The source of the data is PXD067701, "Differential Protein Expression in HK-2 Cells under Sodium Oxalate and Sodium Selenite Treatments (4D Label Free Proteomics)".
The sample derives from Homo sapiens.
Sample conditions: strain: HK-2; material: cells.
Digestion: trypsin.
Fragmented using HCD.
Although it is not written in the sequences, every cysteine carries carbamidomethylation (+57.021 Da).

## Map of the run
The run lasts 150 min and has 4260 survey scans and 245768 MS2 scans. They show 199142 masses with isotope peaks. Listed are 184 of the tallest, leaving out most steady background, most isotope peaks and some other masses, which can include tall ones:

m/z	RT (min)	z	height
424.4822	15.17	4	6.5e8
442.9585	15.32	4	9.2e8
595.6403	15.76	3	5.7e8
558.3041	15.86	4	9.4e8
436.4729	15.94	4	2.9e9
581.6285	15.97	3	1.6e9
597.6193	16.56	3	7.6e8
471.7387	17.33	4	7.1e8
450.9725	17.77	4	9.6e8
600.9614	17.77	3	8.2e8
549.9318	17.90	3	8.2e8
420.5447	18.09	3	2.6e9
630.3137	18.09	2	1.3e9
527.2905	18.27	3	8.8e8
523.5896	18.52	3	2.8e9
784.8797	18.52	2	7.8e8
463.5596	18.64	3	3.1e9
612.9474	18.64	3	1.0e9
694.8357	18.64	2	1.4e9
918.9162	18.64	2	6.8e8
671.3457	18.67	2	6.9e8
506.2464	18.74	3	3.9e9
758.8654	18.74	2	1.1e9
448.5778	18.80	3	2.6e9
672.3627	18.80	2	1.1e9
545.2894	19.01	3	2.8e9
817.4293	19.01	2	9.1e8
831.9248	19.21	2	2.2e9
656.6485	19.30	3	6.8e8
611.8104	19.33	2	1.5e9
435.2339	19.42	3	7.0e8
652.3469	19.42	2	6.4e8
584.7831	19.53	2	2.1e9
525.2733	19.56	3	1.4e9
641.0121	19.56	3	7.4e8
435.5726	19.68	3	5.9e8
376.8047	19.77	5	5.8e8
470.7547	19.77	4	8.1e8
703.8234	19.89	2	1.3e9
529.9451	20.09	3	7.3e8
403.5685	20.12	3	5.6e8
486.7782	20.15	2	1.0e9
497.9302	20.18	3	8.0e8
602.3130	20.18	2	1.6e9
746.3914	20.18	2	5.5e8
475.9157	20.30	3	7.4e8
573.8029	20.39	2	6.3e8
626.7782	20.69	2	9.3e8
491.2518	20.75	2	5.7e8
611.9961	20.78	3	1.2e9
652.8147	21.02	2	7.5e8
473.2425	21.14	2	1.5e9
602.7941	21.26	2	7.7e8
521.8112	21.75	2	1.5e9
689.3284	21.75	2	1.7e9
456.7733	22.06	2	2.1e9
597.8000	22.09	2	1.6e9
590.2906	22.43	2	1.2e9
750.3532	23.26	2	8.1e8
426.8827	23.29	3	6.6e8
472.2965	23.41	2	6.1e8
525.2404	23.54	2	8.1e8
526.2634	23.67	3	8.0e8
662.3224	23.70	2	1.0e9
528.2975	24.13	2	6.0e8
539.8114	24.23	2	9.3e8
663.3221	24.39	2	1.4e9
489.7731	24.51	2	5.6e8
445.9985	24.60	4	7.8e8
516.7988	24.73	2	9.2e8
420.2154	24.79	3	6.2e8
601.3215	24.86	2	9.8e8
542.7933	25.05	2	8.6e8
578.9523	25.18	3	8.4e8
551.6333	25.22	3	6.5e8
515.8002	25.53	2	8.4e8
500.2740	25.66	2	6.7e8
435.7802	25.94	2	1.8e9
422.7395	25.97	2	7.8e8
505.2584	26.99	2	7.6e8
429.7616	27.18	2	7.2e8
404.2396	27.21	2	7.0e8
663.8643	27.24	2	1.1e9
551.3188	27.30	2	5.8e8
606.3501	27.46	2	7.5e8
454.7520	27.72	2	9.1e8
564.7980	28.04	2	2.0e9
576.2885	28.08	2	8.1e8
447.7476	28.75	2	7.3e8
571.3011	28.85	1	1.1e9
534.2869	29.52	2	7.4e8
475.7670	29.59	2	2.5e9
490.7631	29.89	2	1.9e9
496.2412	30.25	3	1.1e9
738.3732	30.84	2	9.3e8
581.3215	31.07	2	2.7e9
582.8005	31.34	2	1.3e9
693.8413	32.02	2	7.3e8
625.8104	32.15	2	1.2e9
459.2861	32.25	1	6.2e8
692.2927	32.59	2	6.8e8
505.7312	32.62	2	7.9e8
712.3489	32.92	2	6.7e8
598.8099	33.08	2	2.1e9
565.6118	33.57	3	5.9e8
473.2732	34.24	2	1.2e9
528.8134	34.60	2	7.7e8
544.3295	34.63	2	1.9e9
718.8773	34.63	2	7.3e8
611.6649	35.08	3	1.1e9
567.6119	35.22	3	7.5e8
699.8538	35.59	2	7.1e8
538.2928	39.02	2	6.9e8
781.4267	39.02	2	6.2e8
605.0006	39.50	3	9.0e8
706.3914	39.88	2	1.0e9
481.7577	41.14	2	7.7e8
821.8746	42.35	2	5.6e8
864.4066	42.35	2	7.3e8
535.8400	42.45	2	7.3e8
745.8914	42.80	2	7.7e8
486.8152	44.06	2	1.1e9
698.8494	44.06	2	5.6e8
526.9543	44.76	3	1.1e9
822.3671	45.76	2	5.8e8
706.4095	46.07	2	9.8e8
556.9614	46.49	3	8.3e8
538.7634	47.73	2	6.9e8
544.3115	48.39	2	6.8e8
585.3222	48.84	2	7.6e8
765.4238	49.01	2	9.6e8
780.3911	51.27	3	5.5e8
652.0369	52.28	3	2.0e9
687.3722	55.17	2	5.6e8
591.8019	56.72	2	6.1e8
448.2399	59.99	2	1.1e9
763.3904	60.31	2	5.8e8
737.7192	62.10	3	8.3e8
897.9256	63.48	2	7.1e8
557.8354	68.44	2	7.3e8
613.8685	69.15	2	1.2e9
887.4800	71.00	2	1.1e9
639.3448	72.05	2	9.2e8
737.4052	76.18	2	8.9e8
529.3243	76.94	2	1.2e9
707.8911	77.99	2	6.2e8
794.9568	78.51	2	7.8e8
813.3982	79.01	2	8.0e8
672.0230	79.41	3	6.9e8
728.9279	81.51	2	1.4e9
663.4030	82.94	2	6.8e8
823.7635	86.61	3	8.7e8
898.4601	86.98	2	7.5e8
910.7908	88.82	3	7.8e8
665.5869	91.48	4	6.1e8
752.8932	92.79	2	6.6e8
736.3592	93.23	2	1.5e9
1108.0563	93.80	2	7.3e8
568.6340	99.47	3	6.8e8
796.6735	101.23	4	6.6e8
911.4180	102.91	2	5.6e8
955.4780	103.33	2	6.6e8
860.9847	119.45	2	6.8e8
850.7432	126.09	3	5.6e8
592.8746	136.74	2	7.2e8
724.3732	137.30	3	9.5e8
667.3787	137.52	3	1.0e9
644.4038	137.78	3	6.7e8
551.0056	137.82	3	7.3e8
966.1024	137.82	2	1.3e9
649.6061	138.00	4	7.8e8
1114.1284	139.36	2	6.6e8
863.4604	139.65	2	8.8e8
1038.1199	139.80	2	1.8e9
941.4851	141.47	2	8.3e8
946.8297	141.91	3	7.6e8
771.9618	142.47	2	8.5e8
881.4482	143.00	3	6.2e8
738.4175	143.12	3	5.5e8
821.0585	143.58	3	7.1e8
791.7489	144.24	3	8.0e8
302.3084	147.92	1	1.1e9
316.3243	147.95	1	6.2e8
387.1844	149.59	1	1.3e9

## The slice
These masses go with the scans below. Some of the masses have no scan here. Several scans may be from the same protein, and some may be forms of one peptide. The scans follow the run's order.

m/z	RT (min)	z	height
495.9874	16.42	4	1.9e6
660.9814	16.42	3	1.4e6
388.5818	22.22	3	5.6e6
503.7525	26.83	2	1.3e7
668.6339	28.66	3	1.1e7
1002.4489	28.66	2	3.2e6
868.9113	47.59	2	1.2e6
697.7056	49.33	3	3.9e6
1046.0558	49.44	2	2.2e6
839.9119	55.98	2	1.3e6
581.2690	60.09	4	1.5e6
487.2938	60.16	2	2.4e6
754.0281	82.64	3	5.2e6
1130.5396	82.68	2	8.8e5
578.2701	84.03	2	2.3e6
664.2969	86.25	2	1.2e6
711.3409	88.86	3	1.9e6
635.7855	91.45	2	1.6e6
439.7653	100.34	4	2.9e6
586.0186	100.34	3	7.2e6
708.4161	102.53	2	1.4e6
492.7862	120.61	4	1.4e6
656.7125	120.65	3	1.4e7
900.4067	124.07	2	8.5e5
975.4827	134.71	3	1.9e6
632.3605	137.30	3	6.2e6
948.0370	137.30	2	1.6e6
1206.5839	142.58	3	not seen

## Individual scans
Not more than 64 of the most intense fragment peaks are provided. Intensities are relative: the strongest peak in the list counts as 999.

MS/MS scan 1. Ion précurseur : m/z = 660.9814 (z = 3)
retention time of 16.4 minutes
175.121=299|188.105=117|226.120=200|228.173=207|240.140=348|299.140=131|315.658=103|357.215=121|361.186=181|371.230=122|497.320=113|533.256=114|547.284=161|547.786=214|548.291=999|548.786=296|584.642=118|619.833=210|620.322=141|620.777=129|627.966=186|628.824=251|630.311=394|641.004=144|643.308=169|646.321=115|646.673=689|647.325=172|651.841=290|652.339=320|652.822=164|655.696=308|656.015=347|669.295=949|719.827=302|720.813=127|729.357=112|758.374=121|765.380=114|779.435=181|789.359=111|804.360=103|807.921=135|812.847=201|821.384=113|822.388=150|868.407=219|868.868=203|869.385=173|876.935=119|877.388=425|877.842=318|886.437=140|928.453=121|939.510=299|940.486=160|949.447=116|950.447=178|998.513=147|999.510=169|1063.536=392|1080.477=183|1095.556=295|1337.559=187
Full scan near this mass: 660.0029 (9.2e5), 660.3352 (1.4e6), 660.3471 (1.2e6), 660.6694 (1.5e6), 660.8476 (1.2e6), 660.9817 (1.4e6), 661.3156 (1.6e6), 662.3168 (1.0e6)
Proposed peptides:
#1 VKEWTPCGPHQGQDEGR, 90%
Protein: Sterile alpha motif domain-containing protein 1 (SAMD1, Q6SPF0)
Peak assignments: 669.295 (y12++); 877.388 (y15++); 719.827 (y13++); 175.121 (y1); 228.173 (b2); 868.868 (y15-NH3++); 812.847 (y14++); 1337.559 (y12); 1080.477 (y10); 361.186 (y3); 620.777 (y11++); 357.215 (b3); 789.359 (y7); 804.360 (y14-NH3++)

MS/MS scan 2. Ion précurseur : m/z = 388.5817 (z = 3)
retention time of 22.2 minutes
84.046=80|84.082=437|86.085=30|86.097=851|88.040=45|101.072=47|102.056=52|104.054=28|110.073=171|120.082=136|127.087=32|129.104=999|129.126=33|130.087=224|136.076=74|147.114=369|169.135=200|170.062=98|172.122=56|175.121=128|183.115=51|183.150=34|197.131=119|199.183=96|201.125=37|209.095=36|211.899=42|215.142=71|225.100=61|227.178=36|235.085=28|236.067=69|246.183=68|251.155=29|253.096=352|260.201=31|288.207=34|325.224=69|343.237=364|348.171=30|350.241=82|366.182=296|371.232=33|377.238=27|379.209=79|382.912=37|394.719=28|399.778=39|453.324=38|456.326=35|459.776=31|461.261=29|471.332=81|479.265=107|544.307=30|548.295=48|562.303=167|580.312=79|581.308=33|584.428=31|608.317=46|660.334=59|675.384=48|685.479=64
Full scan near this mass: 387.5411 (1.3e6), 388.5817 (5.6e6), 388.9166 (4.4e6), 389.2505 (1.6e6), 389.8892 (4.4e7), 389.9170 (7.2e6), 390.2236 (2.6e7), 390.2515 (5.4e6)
Proposed peptides:
#1 DHLLTLKPVK, 99%
Protein: Eukaryotic translation initiation factor 3 subunit M (EIF3M, Q7L2H7)
Peak assignments: 129.104 (y1-H2O); 86.097 (immonium L/I); 84.082 (immonium K-NH3); 147.114 (y1); 343.237 (y3); 253.096 (b2); 366.182 (b3); 130.087 (y1-NH3); 169.135 (internal-PV-CO); 110.073 (immonium H); 562.303 (b5-H2O); 197.131 (internal-PV); 479.265 (b4); 199.183 (internal-LL-CO); 471.332 (y4); 580.312 (b5); 215.142 (internal-LT); 325.224 (y3-H2O); 246.183 (y2); 225.100 (a2); 172.122 (y3++); 675.384 (b6-H2O); 88.040 (a1); 399.778 (y7++); 453.324 (y4-H2O); 227.178 (internal-LL); 456.326 (y8++); 584.428 (y5); 459.776 (b8++); 348.171 (b3-H2O); 251.155 (internal-HL); 461.261 (b4-H2O); 235.085 (b2-H2O)

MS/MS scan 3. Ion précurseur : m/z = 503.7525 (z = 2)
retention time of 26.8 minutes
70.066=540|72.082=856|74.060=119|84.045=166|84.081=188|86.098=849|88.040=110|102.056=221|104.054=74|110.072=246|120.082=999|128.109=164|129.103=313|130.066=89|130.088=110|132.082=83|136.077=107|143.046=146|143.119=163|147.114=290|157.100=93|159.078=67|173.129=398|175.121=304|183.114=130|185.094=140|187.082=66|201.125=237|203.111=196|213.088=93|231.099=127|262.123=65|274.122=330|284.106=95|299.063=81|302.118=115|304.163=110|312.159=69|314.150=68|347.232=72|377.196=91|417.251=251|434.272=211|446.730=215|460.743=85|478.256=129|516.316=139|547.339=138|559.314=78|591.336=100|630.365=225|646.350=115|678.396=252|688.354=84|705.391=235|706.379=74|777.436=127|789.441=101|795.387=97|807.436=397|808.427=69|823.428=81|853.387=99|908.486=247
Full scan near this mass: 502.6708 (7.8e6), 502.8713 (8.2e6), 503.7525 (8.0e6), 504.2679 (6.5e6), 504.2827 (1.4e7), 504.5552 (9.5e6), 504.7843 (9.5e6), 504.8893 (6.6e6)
Proposed peptides:
#1 DWNLTTEK, 85%
Protein: Eukaryotic translation initiation factor 3 subunit M (EIF3M, Q7L2H7)
Peak assignments: 86.098 (immonium L/I); 274.122 (a2); 129.103 (y1-H2O); 147.114 (y1); 705.391 (y6); 102.056 (immonium E); 84.081 (immonium K-NH3); 84.045 (immonium E-H2O); 478.256 (y4); 74.060 (immonium T); 302.118 (b2); 130.088 (y1-NH3); 88.040 (a1); 591.336 (y5); 284.106 (b2-H2O); 377.196 (y3); 688.354 (y6-NH3)

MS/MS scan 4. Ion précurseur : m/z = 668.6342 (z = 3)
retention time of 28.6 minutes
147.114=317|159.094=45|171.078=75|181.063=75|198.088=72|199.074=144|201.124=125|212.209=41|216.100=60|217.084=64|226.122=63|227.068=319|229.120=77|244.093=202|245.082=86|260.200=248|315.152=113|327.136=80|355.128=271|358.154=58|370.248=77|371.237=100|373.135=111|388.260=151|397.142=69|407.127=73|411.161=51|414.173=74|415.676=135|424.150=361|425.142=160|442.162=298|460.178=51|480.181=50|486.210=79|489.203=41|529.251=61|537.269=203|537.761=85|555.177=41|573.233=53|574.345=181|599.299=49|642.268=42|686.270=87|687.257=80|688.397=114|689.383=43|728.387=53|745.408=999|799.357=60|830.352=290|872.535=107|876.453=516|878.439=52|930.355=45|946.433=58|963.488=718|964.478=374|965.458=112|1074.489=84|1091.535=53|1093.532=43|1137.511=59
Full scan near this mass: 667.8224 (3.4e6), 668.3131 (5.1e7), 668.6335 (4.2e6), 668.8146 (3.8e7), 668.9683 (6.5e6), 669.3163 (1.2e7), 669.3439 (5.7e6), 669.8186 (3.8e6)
Proposed peptides:
#1 VEPQTEDDLFPCTCHR, 90%
Protein: Protein O-glucosyltransferase 2 (POGLUT2, Q6UW63)
Peak assignments: 830.352 (y6); 537.269 (b5-H2O); 415.676 (y6++); 201.124 (a2); 229.120 (b2); 799.357 (b7); 489.203 (y7++)

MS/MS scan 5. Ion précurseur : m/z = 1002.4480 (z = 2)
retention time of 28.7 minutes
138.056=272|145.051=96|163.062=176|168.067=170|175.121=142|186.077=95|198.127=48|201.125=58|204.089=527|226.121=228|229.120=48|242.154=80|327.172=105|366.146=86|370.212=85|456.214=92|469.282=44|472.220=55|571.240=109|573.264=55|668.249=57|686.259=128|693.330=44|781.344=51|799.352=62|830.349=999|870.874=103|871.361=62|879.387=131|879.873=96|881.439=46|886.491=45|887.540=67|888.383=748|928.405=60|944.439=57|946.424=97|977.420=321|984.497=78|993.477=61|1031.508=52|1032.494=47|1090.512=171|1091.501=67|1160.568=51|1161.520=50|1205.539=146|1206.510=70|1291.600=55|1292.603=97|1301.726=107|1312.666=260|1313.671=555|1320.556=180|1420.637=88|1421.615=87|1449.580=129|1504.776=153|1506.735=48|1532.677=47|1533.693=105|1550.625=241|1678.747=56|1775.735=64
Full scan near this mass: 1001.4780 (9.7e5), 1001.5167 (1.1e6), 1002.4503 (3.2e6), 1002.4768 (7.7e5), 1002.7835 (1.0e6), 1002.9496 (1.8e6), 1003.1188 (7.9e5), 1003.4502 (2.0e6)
Same neutral mass as scan 4, at another charge and at about the same time. Shared peaks include that scan's b2, b7 and y6.
Proposed peptides:
#1 VEPQTEDDLFPCTCHR, 99%
Protein: Protein O-glucosyltransferase 2 (POGLUT2, Q6UW63)
Peak assignments: 830.349 (y6); 888.383 (y14++); 977.420 (y7); 1550.625 (y12); 226.121 (internal-PQ); 1320.556 (y10); 1090.512 (y8); 1205.539 (y9); 175.121 (y1); 879.387 (y14-H2O++); 1449.580 (y11); 571.240 (internal-PQTED); 327.172 (internal-PQT); 879.873 (y14-NH3++); 456.214 (internal-EPQT); 1775.735 (y14); 799.352 (b7); 201.125 (a2); 573.264 (y4); 472.220 (y3); 781.344 (b7-H2O); 229.120 (b2); 198.127 (internal-PQ-CO); 1532.677 (b13)

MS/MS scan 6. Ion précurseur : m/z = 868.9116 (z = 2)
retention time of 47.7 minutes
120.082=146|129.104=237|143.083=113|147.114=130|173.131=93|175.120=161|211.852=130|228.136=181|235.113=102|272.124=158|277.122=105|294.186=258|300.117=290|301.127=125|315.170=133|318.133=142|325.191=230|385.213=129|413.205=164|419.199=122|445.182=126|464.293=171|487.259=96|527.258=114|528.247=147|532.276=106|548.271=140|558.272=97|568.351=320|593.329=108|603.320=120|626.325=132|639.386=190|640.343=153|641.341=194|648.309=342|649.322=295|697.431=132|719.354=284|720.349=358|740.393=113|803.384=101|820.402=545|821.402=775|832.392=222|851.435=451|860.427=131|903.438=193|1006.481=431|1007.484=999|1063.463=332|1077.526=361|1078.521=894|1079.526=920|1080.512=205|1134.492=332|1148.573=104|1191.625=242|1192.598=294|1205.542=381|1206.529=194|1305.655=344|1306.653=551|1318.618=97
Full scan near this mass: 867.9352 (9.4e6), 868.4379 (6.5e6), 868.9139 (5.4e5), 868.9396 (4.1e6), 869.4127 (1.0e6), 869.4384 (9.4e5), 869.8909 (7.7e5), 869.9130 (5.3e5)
Proposed peptides:
#1 AAEFLAACAGGDLDEAR, 90%
Protein: Protein phosphatase 1 regulatory subunit 12C (PPP1R12C, Q9BZL4)
Peak assignments: 1205.542 (y12); 1063.463 (y10); 1134.492 (b12); 832.392 (y8); 903.438 (y9); 175.120 (y1); 272.124 (b3); 120.082 (immonium F); 419.199 (b4); 603.320 (b6); 143.083 (b2); 532.276 (b5); 1318.618 (y13)

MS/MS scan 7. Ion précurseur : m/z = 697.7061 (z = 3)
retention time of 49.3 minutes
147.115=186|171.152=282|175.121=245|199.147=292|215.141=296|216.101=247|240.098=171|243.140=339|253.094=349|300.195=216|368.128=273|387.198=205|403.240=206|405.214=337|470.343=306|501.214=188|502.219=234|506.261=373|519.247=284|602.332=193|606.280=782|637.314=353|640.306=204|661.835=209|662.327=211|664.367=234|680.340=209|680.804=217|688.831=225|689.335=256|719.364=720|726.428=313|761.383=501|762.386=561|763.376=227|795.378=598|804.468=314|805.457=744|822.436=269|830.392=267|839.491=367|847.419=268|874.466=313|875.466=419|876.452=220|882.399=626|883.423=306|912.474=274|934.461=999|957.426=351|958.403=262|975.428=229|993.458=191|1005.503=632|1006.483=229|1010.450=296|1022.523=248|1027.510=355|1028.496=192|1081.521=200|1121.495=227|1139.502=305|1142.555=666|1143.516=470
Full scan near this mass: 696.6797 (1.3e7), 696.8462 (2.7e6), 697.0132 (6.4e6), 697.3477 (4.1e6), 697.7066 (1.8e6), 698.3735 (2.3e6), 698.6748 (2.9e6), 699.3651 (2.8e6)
Proposed peptides:
#1 VVTLQGQIIEQSGTMTGGGSK, 99%
Protein: Structural maintenance of chromosomes protein 4 (SMC4, Q9NTJ3)
Peak assignments: 882.399 (y10); 795.378 (y9); 506.261 (y6); 839.491 (b8); 637.314 (y7); 405.214 (y5); 726.428 (b7); 1139.502 (y12); 1010.450 (y11); 199.147 (b2); 171.152 (a2); 216.101 (internal-TGG); 1121.495 (y12-H2O); 300.195 (b3); 387.198 (y5-H2O); 993.458 (y11-NH3); 147.115 (y1)

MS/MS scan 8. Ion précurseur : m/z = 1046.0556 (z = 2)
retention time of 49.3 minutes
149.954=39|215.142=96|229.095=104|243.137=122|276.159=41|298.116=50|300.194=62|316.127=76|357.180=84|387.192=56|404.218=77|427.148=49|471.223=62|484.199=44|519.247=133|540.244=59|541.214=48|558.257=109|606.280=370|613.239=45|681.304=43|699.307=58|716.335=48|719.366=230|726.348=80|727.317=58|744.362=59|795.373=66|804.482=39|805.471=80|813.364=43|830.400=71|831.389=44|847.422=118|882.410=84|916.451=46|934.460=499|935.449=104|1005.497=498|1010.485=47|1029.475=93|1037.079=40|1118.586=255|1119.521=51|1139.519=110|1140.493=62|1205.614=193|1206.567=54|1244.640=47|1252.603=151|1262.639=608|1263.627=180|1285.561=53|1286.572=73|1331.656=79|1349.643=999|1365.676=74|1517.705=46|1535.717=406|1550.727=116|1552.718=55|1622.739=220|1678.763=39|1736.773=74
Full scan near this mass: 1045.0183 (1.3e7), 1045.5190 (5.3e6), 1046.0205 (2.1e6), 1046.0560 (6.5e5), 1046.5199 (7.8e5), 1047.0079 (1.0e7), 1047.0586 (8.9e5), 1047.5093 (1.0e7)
Same neutral mass as scan 7, at another charge and at about the same time. Recurring here: scan 7's b3, y9, y10 and y12.
Proposed peptides:
#1 VVTLQGQIIEQSGTMTGGGSK, 90%
Protein: Structural maintenance of chromosomes protein 4 (SMC4, Q9NTJ3)
Peak assignments: 1252.603 (y13); 1550.727 (y16); 1139.519 (y12); 882.410 (y10); 1365.676 (y14); 795.373 (y9); 300.194 (b3); 387.192 (y5-H2O); 1010.485 (y11); 831.389 (y17-NH3++)

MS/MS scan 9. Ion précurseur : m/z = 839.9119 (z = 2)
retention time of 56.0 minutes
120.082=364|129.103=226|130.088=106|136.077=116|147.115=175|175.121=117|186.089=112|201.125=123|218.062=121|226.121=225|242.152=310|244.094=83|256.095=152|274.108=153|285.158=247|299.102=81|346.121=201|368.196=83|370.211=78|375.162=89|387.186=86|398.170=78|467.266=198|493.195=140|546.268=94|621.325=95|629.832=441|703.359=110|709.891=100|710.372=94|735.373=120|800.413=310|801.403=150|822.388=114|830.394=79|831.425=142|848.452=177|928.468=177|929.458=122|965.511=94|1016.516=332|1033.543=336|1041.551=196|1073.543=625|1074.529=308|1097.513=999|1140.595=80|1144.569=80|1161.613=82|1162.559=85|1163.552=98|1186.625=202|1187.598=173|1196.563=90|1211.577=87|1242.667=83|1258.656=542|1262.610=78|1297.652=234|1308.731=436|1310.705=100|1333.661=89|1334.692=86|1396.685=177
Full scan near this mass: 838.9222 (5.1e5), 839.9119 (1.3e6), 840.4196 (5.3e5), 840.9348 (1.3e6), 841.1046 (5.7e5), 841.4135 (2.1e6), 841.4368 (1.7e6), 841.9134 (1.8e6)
Proposed peptides:
#1 GCQFLGPAMQEEALK, 90%
Protein: Roquin-1 (RC3H1, Q5TC82) (or a close relative)
Peak assignments: 1073.543 (y10); 120.082 (immonium F); 1016.516 (y9); 129.103 (y1-H2O); 226.121 (internal-GPA); 1186.625 (y11); 346.121 (b3); 147.115 (y1); 493.195 (b4); 218.062 (b2); 130.088 (y1-NH3)
Another precursor seems to contribute: EGSFPQGQLSMLQEK, charge 2, m/z 839.92; its peaks: 274.108 (b3); 735.373 (y6); 1033.543 (y9); 1161.613 (y10); 1258.656 (y11)

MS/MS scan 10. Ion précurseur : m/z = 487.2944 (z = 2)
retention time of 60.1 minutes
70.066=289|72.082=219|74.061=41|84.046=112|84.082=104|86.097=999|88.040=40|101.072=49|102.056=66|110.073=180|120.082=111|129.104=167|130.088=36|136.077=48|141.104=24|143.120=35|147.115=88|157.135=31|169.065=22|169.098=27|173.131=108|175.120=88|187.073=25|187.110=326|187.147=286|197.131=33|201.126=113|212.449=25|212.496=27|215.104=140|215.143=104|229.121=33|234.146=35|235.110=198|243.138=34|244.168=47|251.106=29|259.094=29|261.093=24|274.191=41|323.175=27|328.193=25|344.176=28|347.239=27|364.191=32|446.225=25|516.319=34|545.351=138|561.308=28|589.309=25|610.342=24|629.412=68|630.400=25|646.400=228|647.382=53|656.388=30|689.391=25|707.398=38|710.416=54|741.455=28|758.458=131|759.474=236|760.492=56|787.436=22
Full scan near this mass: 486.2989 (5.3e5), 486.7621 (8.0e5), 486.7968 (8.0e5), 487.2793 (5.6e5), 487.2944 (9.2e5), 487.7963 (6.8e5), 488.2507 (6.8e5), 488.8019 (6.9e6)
Proposed peptides:
#1 DVLTGLSIR, 65%
Protein: Sterile alpha motif domain-containing protein 1 (SAMD1, Q6SPF0), if the peptide is right
Peak assignments: 86.097 (immonium L/I); 187.110 (a2); 187.147 (internal-LT-CO); 759.474 (y7); 646.400 (y6); 72.082 (immonium V); 215.104 (b2); 545.351 (y5); 201.126 (internal-LS); 173.131 (internal-LS-CO); 215.143 (internal-LT); 175.120 (y1); 74.061 (immonium T); 88.040 (a1); 197.131 (internal-LT-H2O); 741.455 (y7-H2O); 328.193 (b3)

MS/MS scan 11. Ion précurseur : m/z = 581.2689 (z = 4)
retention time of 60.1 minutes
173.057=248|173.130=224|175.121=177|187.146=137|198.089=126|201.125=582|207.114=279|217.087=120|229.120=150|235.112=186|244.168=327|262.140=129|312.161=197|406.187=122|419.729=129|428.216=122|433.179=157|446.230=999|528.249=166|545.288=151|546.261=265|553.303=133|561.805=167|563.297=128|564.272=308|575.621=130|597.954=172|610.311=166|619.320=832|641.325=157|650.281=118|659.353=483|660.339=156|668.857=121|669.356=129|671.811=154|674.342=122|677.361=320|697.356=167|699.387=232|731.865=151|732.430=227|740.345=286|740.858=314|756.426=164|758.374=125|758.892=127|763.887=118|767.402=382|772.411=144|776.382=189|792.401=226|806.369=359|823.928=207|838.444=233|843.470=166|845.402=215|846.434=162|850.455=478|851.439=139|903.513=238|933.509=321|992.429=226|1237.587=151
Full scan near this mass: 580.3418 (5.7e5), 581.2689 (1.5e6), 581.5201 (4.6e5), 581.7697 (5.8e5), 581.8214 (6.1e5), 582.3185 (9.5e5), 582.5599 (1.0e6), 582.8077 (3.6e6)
Proposed peptides:
#1 DGDGWTPLHAAAHWGVEDACR picked at isotope +1, 65%
Protein: Protein phosphatase 1 regulatory subunit 12C (PPP1R12C, Q9BZL4), if the peptide is right
Peak assignments: 740.345 (y13++); 173.057 (b2); 992.429 (y8); 845.402 (y15++); 175.121 (y1); 671.811 (y12++); 406.187 (y3)

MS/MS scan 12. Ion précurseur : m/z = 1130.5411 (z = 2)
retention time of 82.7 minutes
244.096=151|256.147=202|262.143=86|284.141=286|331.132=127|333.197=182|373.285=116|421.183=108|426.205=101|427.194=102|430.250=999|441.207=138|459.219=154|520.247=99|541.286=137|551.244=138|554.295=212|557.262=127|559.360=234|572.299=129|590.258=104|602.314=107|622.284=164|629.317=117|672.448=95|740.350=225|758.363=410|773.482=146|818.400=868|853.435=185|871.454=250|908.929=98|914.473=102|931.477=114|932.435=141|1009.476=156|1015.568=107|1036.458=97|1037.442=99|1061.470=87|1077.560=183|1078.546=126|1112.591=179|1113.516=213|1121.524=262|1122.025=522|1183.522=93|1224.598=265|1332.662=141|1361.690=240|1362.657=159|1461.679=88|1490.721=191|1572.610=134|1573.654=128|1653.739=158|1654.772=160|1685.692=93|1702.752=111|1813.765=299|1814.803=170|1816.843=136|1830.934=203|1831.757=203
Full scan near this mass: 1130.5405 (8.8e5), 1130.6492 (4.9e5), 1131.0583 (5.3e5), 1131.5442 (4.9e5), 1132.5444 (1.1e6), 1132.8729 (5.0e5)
Proposed peptides:
#1 QDSIYYEHFYNELQPWK, 99%
Protein: Protein O-glucosyltransferase 2 (POGLUT2, Q6UW63)
Peak assignments: 430.250 (y3); 818.400 (y12-H2O++); 1122.025 (precursor-NH3++); 1813.765 (b14-NH3); 1224.598 (y9); 1121.524 (precursor-H2O++); 1361.690 (y10); 1490.721 (y11); 1077.560 (y8); 333.197 (y2); 244.096 (b2); 541.286 (y4-NH3); 1816.843 (y13); 1572.610 (b12-NH3); 331.132 (b3); 1702.752 (b13); 590.258 (b5-NH3); 427.194 (b4-NH3); 914.473 (y7); 426.205 (b4-H2O); 520.247 (internal-YNEL); 908.929 (y13++); 1036.458 (b8); 1183.522 (b9); 1685.692 (b13-NH3)

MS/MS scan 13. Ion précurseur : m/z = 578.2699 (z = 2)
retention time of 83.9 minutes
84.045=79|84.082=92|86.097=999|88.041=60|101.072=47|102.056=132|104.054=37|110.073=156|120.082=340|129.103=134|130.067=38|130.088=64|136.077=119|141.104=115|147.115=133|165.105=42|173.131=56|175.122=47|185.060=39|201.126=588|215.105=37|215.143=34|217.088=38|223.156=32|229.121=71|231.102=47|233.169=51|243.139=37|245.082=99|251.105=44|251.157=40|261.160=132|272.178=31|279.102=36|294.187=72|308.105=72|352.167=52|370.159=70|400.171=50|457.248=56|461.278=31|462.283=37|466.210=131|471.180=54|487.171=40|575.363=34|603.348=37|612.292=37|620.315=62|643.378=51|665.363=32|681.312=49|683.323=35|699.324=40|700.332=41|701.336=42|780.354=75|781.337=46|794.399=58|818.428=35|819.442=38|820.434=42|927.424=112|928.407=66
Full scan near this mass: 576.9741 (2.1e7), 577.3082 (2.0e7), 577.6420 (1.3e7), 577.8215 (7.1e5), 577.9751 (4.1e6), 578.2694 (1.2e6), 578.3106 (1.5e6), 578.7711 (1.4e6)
Proposed peptides:
#1 DIFCYYFK, 95%
Protein: Protein O-glucosyltransferase 2 (POGLUT2, Q6UW63)
Peak assignments: 86.097 (immonium L/I); 201.126 (a2); 120.082 (immonium F); 129.103 (y1-H2O); 147.115 (y1); 136.077 (immonium Y); 927.424 (y6); 84.082 (immonium K-NH3); 780.354 (y5); 294.187 (y2); 229.121 (b2); 130.088 (y1-NH3); 620.315 (y4); 88.041 (a1); 457.248 (y3); 487.171 (internal-CYY)

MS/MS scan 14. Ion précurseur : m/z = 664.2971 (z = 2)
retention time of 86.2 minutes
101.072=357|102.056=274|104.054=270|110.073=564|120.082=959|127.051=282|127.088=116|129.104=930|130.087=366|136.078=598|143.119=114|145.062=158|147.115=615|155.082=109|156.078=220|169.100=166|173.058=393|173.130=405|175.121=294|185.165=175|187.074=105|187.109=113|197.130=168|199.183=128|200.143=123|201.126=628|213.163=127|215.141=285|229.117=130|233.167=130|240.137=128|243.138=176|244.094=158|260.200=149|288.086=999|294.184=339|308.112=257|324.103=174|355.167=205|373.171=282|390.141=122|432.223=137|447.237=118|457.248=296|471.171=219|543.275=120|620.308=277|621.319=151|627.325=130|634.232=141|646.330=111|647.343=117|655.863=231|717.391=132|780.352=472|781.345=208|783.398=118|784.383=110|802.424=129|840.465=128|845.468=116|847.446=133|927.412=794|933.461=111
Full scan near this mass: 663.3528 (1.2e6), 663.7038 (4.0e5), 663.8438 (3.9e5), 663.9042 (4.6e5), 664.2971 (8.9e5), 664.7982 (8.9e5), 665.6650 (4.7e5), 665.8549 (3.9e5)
Relative to scan 13, this peptide measures about 172.05 Da heavier. Recurring here: that scan's y1, y2, y3, y4, y5 and y6.
Proposed peptides:
#1 GDDIFCYYFK, 99%
Protein: Protein O-glucosyltransferase 2 (POGLUT2, Q6UW63)
Peak assignments: 288.086 (b3); 120.082 (immonium F); 129.104 (y1-H2O); 927.412 (y6); 147.115 (y1); 136.078 (immonium Y); 780.352 (y5); 173.058 (b2); 130.087 (y1-NH3); 294.184 (y2); 457.248 (y3); 620.308 (y4); 145.062 (a2)

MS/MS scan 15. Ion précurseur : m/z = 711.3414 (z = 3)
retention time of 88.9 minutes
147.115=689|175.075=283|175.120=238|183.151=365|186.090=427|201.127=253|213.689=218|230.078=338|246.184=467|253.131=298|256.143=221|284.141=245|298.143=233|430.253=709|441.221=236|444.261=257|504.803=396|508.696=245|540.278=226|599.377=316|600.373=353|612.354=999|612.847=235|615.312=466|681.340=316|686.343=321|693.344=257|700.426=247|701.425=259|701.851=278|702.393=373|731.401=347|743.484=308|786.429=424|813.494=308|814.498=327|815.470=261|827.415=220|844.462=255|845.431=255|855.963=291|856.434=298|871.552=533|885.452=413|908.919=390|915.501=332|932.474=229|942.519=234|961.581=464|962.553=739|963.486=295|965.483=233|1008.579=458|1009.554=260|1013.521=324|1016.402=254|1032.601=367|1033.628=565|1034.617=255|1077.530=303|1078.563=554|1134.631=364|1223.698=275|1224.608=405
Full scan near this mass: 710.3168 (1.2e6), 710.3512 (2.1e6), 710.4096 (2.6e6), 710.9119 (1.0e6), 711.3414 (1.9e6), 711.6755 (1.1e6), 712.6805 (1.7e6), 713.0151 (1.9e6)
Compared with scan 12, the neutral mass is about 128.07 Da lighter. Recurring here: scan 12's y3, y9 and y13++.
Proposed peptides:
#1 DSIYYEHFYNELQPWK, 75%
Protein: Protein O-glucosyltransferase 2 (POGLUT2, Q6UW63), if the peptide is right
Peak assignments: 430.253 (y3); 147.115 (y1); 1224.608 (y9); 908.919 (y13++); 681.340 (y10++); 1077.530 (y8); 298.143 (b3-H2O)

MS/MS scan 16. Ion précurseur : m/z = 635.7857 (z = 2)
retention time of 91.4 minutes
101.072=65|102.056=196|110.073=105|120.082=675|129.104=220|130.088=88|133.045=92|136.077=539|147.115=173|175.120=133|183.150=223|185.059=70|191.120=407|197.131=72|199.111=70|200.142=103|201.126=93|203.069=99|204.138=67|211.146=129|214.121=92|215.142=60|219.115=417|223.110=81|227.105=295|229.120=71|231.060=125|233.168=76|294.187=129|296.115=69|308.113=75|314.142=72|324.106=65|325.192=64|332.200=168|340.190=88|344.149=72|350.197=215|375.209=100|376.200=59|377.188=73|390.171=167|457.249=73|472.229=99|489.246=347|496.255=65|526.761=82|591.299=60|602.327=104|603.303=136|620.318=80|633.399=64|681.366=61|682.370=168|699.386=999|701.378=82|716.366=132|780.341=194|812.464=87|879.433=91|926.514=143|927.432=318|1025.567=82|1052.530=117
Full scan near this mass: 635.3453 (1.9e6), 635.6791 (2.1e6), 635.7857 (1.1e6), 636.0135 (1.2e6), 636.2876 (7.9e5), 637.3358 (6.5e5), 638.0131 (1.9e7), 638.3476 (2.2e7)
Relative to scan 14, the neutral mass is about 57.02 Da lighter. Recurring here: that scan's y1, y2, y3, y4, y5 and y6. Shifted by that mass: scan 14's b3 to 231.060 (b2 here).
Proposed peptides:
#1 DDIFCYYFK, 98%
Protein: Protein O-glucosyltransferase 2 (POGLUT2, Q6UW63)
Peak assignments: 120.082 (immonium F); 136.077 (immonium Y); 927.432 (y6); 129.104 (y1-H2O); 780.341 (y5); 147.115 (y1); 294.187 (y2); 231.060 (b2); 203.069 (a2); 133.045 (immonium C(cam)); 130.088 (y1-NH3); 620.318 (y4); 457.249 (y3); 344.149 (b3)

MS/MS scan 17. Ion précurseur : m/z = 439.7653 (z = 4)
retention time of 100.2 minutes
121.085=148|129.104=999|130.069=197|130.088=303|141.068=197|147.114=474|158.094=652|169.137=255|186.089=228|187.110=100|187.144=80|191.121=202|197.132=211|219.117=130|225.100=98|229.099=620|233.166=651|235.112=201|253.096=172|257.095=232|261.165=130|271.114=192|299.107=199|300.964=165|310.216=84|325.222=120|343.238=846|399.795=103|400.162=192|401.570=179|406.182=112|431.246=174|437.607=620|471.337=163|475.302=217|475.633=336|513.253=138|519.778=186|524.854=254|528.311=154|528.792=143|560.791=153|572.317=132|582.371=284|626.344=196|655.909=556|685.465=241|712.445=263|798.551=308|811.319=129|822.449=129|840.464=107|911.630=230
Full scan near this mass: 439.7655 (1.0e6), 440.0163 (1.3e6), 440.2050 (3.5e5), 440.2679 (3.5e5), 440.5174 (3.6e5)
Against scan 2, the neutral mass is about 592.31 Da heavier. Recurring here: that scan's y1, y3 and y4.
Proposed peptides:
#1 NAFLFDHLLTLKPVK, 99%
Protein: Eukaryotic translation initiation factor 3 subunit M (EIF3M, Q7L2H7)
Peak assignments: 129.104 (y1-H2O); 343.238 (y3); 158.094 (a2); 437.607 (y11+++); 655.909 (y11++); 147.114 (y1); 475.633 (y12+++ isotope); 798.551 (y7); 130.088 (y1-NH3); 582.371 (y10++); 712.445 (y12++); 524.854 (y9++); 685.465 (y6); 911.630 (y8); 186.089 (b2); 475.302 (y12+++); 471.337 (y4); 513.253 (internal-LFDH)

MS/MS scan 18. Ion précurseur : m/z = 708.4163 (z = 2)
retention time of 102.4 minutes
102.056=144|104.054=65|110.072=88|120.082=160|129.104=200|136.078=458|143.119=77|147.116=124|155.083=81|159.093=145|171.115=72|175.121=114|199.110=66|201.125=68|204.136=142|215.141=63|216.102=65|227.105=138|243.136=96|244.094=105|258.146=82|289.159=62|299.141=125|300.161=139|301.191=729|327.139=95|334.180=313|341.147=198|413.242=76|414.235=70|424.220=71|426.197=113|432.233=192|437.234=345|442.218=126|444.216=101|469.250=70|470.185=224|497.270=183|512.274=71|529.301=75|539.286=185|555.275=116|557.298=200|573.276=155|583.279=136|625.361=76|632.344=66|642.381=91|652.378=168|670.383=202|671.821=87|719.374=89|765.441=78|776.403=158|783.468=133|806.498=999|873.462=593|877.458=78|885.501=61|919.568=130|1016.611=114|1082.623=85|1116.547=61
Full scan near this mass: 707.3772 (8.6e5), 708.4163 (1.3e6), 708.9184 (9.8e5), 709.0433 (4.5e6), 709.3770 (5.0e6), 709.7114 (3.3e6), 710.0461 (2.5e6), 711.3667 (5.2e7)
Proposed peptides:
#1 GIYYIPVLGPAPR, 60%
Protein: Nucleolar protein 10 (NOL10, Q9BSC4), if the peptide is right
Peak assignments: 806.498 (y8); 136.078 (immonium Y); 334.180 (b3); 175.121 (y1); 143.119 (a2); 171.115 (b2)

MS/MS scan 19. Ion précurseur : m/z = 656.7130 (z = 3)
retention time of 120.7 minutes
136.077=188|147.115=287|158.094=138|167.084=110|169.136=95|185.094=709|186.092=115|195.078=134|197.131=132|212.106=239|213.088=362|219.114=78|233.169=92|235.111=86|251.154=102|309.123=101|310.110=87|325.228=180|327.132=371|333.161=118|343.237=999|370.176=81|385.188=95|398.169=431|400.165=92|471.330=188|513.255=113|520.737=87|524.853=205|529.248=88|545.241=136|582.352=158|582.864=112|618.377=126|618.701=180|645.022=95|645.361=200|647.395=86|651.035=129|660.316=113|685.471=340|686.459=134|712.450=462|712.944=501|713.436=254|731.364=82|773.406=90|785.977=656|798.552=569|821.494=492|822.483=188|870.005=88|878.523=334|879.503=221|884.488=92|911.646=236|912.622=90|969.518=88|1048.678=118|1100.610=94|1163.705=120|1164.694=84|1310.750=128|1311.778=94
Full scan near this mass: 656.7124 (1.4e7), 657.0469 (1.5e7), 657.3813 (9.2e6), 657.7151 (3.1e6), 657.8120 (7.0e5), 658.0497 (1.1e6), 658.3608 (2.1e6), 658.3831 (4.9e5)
Relative to scan 17, the neutral mass is about 212.09 Da heavier. The peaks in common include that scan's y1, y3, y4, y6, y7, y8, y9++ and y12++. Moved by the same mass: that scan's b2 to 398.169 (b4 here).
Proposed peptides:
#1 DPNAFLFDHLLTLKPVK, 99%
Protein: Eukaryotic translation initiation factor 3 subunit M (EIF3M, Q7L2H7)
Peak assignments: 343.237 (y3); 185.094 (a2); 785.977 (y13++); 798.552 (y7); 821.494 (y14++); 712.450 (y12++); 398.169 (b4); 327.132 (b3); 213.088 (b2); 685.471 (y6); 878.523 (y15++); 147.115 (y1); 212.106 (internal-PN); 911.646 (y8); 524.853 (y9++); 471.330 (y4); 325.228 (y3-H2O); 582.352 (y10++); 545.241 (b5); 195.078 (b2-H2O); 197.131 (internal-PV); 651.035 (precursor-NH3+++); 1163.705 (y10); 333.161 (internal-NAF); 1048.678 (y9); 251.154 (internal-HL); 309.123 (b3-H2O); 169.136 (internal-PV-CO); 400.165 (internal-FDH); 870.005 (y15-NH3++); 529.248 (b9++); 310.110 (b3-NH3); 520.737 (b9-NH3++); 647.395 (y11-NH3++); 370.176 (a4); 219.114 (internal-AF)

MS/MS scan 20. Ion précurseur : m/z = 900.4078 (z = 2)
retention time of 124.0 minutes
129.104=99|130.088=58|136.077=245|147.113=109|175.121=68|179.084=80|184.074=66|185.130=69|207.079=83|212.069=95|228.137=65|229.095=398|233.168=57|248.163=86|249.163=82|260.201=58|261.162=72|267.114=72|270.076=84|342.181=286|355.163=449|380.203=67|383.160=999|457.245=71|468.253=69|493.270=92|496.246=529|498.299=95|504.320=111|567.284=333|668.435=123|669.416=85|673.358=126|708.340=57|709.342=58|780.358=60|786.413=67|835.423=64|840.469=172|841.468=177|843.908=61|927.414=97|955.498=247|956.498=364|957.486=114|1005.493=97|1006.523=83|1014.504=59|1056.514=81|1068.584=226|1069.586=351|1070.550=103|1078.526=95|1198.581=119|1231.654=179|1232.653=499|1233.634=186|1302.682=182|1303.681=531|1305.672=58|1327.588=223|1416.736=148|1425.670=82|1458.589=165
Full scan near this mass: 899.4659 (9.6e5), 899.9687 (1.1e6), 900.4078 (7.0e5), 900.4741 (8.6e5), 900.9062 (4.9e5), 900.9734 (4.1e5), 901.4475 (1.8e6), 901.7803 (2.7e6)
Relative to scan 14, this peptide measures about 472.22 Da heavier. Recurring here: scan 14's y1, y3, y5 and y6.
Proposed peptides:
#1 NNLMGDDIFCYYFK, 90%
Protein: Protein O-glucosyltransferase 2 (POGLUT2, Q6UW63)
Peak assignments: 229.095 (b2); 342.181 (b3); 136.077 (immonium Y); 1327.588 (y10); 1458.589 (y11); 147.113 (y1); 129.104 (y1-H2O); 927.414 (y6); 212.069 (b2-NH3); 457.245 (y3); 780.358 (y5); 130.088 (y1-NH3)

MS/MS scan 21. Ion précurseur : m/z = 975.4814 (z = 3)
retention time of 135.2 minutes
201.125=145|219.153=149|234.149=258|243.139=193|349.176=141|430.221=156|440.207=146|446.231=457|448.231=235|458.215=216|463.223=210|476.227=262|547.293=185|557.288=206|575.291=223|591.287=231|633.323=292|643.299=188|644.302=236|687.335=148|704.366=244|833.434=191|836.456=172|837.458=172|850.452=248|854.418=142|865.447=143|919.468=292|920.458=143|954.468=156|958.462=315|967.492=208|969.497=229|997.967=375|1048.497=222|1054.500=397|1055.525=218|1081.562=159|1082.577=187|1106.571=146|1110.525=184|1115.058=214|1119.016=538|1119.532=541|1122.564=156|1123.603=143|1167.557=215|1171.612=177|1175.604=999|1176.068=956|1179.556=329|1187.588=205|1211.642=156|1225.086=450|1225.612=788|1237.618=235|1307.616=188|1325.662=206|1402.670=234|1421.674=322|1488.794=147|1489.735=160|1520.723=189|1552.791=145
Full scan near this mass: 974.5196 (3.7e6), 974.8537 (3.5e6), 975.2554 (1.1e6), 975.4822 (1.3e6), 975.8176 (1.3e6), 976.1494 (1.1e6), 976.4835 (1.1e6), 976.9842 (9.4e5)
Proposed peptides:
#1 MGSSLVIEISEEEVNKMESQLQNDSK, 99%
Protein: Structural maintenance of chromosomes protein 4 (SMC4, Q9NTJ3)
Peak assignments: 1119.016 (y19++); 1225.086 (y21++); 1054.500 (y18++); 997.967 (y17++); 1179.556 (y10); 1421.674 (y12); 919.468 (y8); 476.227 (b5); 234.149 (y2); 704.366 (y6); 591.287 (y5); 575.291 (b6); 1048.497 (y9); 458.215 (b5-H2O); 1167.557 (b21++); 463.223 (y4); 557.288 (b6-H2O); 1520.723 (y13); 1307.616 (y11); 547.293 (a6); 1110.525 (y19-NH3++); 687.335 (y6-NH3); 349.176 (y3)

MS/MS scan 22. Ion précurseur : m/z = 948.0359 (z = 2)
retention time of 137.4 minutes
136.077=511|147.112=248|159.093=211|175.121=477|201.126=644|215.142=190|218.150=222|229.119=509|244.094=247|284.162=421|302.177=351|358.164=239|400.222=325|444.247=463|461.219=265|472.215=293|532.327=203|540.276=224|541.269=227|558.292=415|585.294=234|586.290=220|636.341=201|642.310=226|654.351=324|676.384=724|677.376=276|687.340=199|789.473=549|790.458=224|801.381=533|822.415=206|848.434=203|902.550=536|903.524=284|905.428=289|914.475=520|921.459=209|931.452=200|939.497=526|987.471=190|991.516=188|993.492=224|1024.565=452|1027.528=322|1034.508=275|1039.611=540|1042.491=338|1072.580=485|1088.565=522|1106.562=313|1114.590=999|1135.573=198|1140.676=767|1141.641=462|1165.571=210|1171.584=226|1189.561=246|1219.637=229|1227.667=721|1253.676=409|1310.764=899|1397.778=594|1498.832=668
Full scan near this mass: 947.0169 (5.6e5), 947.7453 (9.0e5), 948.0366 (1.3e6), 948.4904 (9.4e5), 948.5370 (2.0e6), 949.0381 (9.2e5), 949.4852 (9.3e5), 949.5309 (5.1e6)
Proposed peptides:
#1 DLENLGLTHLIGSPFLR, 99%
Protein: Nucleolar protein 10 (NOL10, Q9BSC4)
Peak assignments: 1310.764 (y12); 1140.676 (y10); 676.384 (y6); 201.126 (a2); 789.473 (y7); 1039.611 (y9); 902.550 (y8); 939.497 (precursor-NH3++); 1088.565 (b10-H2O); 229.119 (b2); 175.121 (y1); 472.215 (b4); 358.164 (b3); 585.294 (b5); 642.310 (b6); 993.492 (b9); 532.327 (y4)

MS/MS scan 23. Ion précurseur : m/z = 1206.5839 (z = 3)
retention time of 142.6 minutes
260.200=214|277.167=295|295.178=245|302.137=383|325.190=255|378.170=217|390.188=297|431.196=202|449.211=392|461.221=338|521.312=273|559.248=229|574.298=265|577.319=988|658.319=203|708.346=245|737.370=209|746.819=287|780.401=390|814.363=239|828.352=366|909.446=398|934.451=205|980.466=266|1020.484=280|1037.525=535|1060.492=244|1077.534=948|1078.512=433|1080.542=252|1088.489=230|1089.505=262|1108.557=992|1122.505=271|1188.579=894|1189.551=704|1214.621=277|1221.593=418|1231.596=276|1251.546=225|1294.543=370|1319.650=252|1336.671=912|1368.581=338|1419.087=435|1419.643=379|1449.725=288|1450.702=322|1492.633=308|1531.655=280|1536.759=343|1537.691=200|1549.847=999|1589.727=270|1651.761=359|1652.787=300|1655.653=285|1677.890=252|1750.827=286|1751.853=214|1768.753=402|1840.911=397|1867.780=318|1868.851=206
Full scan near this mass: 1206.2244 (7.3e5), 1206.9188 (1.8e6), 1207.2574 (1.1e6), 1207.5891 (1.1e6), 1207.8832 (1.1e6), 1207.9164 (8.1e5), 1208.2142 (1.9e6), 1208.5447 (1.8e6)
Proposed peptides:
#1 YDVAISSCCHALDYIVVDSIDIAQECVNFLK, 90%
Protein: Structural maintenance of chromosomes protein 4 (SMC4, Q9NTJ3)
Peak assignments: 1108.557 (y9); 1336.671 (y11); 1037.525 (y8); 1768.753 (b15); 909.446 (y7); 449.211 (b4); 780.401 (y6); 302.137 (internal-VDS); 1419.643 (b25++); 828.352 (b14++); 1536.759 (y13); 1492.633 (b13); 1449.725 (y12); 746.819 (b13++); 1655.653 (b14); 1020.484 (y8-NH3); 521.312 (y4); 1319.650 (y11-NH3); 378.170 (b3); 260.200 (y2); 431.196 (b4-H2O)

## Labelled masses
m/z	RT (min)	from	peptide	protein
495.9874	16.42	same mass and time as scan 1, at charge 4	VKEWTPCGPHQGQDEGR	SAMD1
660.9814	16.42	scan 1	VKEWTPCGPHQGQDEGR	SAMD1
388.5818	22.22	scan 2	DHLLTLKPVK	EIF3M
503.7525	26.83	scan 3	DWNLTTEK	EIF3M
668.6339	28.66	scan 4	VEPQTEDDLFPCTCHR	POGLUT2
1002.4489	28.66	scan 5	VEPQTEDDLFPCTCHR	POGLUT2
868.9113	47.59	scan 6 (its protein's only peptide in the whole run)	AAEFLAACAGGDLDEAR	PPP1R12C (rests on one peptide)
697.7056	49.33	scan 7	VVTLQGQIIEQSGTMTGGGSK	SMC4
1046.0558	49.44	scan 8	VVTLQGQIIEQSGTMTGGGSK	SMC4
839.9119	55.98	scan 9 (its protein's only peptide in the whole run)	GCQFLGPAMQEEALK	RC3H1 (or a close relative) (rests on one peptide)
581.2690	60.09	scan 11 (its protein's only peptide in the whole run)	DGDGWTPLHAAAHWGVEDACR picked at isotope +1 (uncertain)	PPP1R12C, if the peptide is right (rests on one peptide)
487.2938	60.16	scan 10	DVLTGLSIR (uncertain)	SAMD1, if the peptide is right
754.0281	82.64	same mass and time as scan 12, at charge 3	QDSIYYEHFYNELQPWK	POGLUT2
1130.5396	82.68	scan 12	QDSIYYEHFYNELQPWK	POGLUT2
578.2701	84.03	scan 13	DIFCYYFK	POGLUT2
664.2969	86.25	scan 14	GDDIFCYYFK	POGLUT2
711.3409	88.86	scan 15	DSIYYEHFYNELQPWK (uncertain)	POGLUT2, if the peptide is right
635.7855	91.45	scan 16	DDIFCYYFK	POGLUT2
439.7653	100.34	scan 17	NAFLFDHLLTLKPVK	EIF3M
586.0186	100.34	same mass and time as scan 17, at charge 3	NAFLFDHLLTLKPVK	EIF3M
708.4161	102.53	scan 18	GIYYIPVLGPAPR (uncertain)	NOL10, if the peptide is right
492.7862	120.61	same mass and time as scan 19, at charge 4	DPNAFLFDHLLTLKPVK	EIF3M
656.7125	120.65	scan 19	DPNAFLFDHLLTLKPVK	EIF3M
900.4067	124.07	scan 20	NNLMGDDIFCYYFK	POGLUT2
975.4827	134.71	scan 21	MGSSLVIEISEEEVNKMESQLQNDSK	SMC4
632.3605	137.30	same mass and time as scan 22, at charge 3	DLENLGLTHLIGSPFLR	NOL10
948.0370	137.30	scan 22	DLENLGLTHLIGSPFLR	NOL10
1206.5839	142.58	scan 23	YDVAISSCCHALDYIVVDSIDIAQECVNFLK	SMC4

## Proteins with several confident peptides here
- Scans 2, 3, 17 and 19: 4 peptides of Eukaryotic translation initiation factor 3 subunit M (EIF3M, Q7L2H7). These scans cover residues 153-160 and 214-230 of its 374 residues.
- Scans 4, 5, 12, 13, 14, 16 and 20: 6 peptides of Protein O-glucosyltransferase 2 (POGLUT2, Q6UW63). These scans cover residues 390-406, 445-458 and 480-495 of its 502 residues. Scan 15 may belong here too.
- Scans 7, 8, 21 and 23: 3 peptides of Structural maintenance of chromosomes protein 4 (SMC4, Q9NTJ3). These scans cover residues 629-659, 737-757 and 763-788 of its 1288 residues.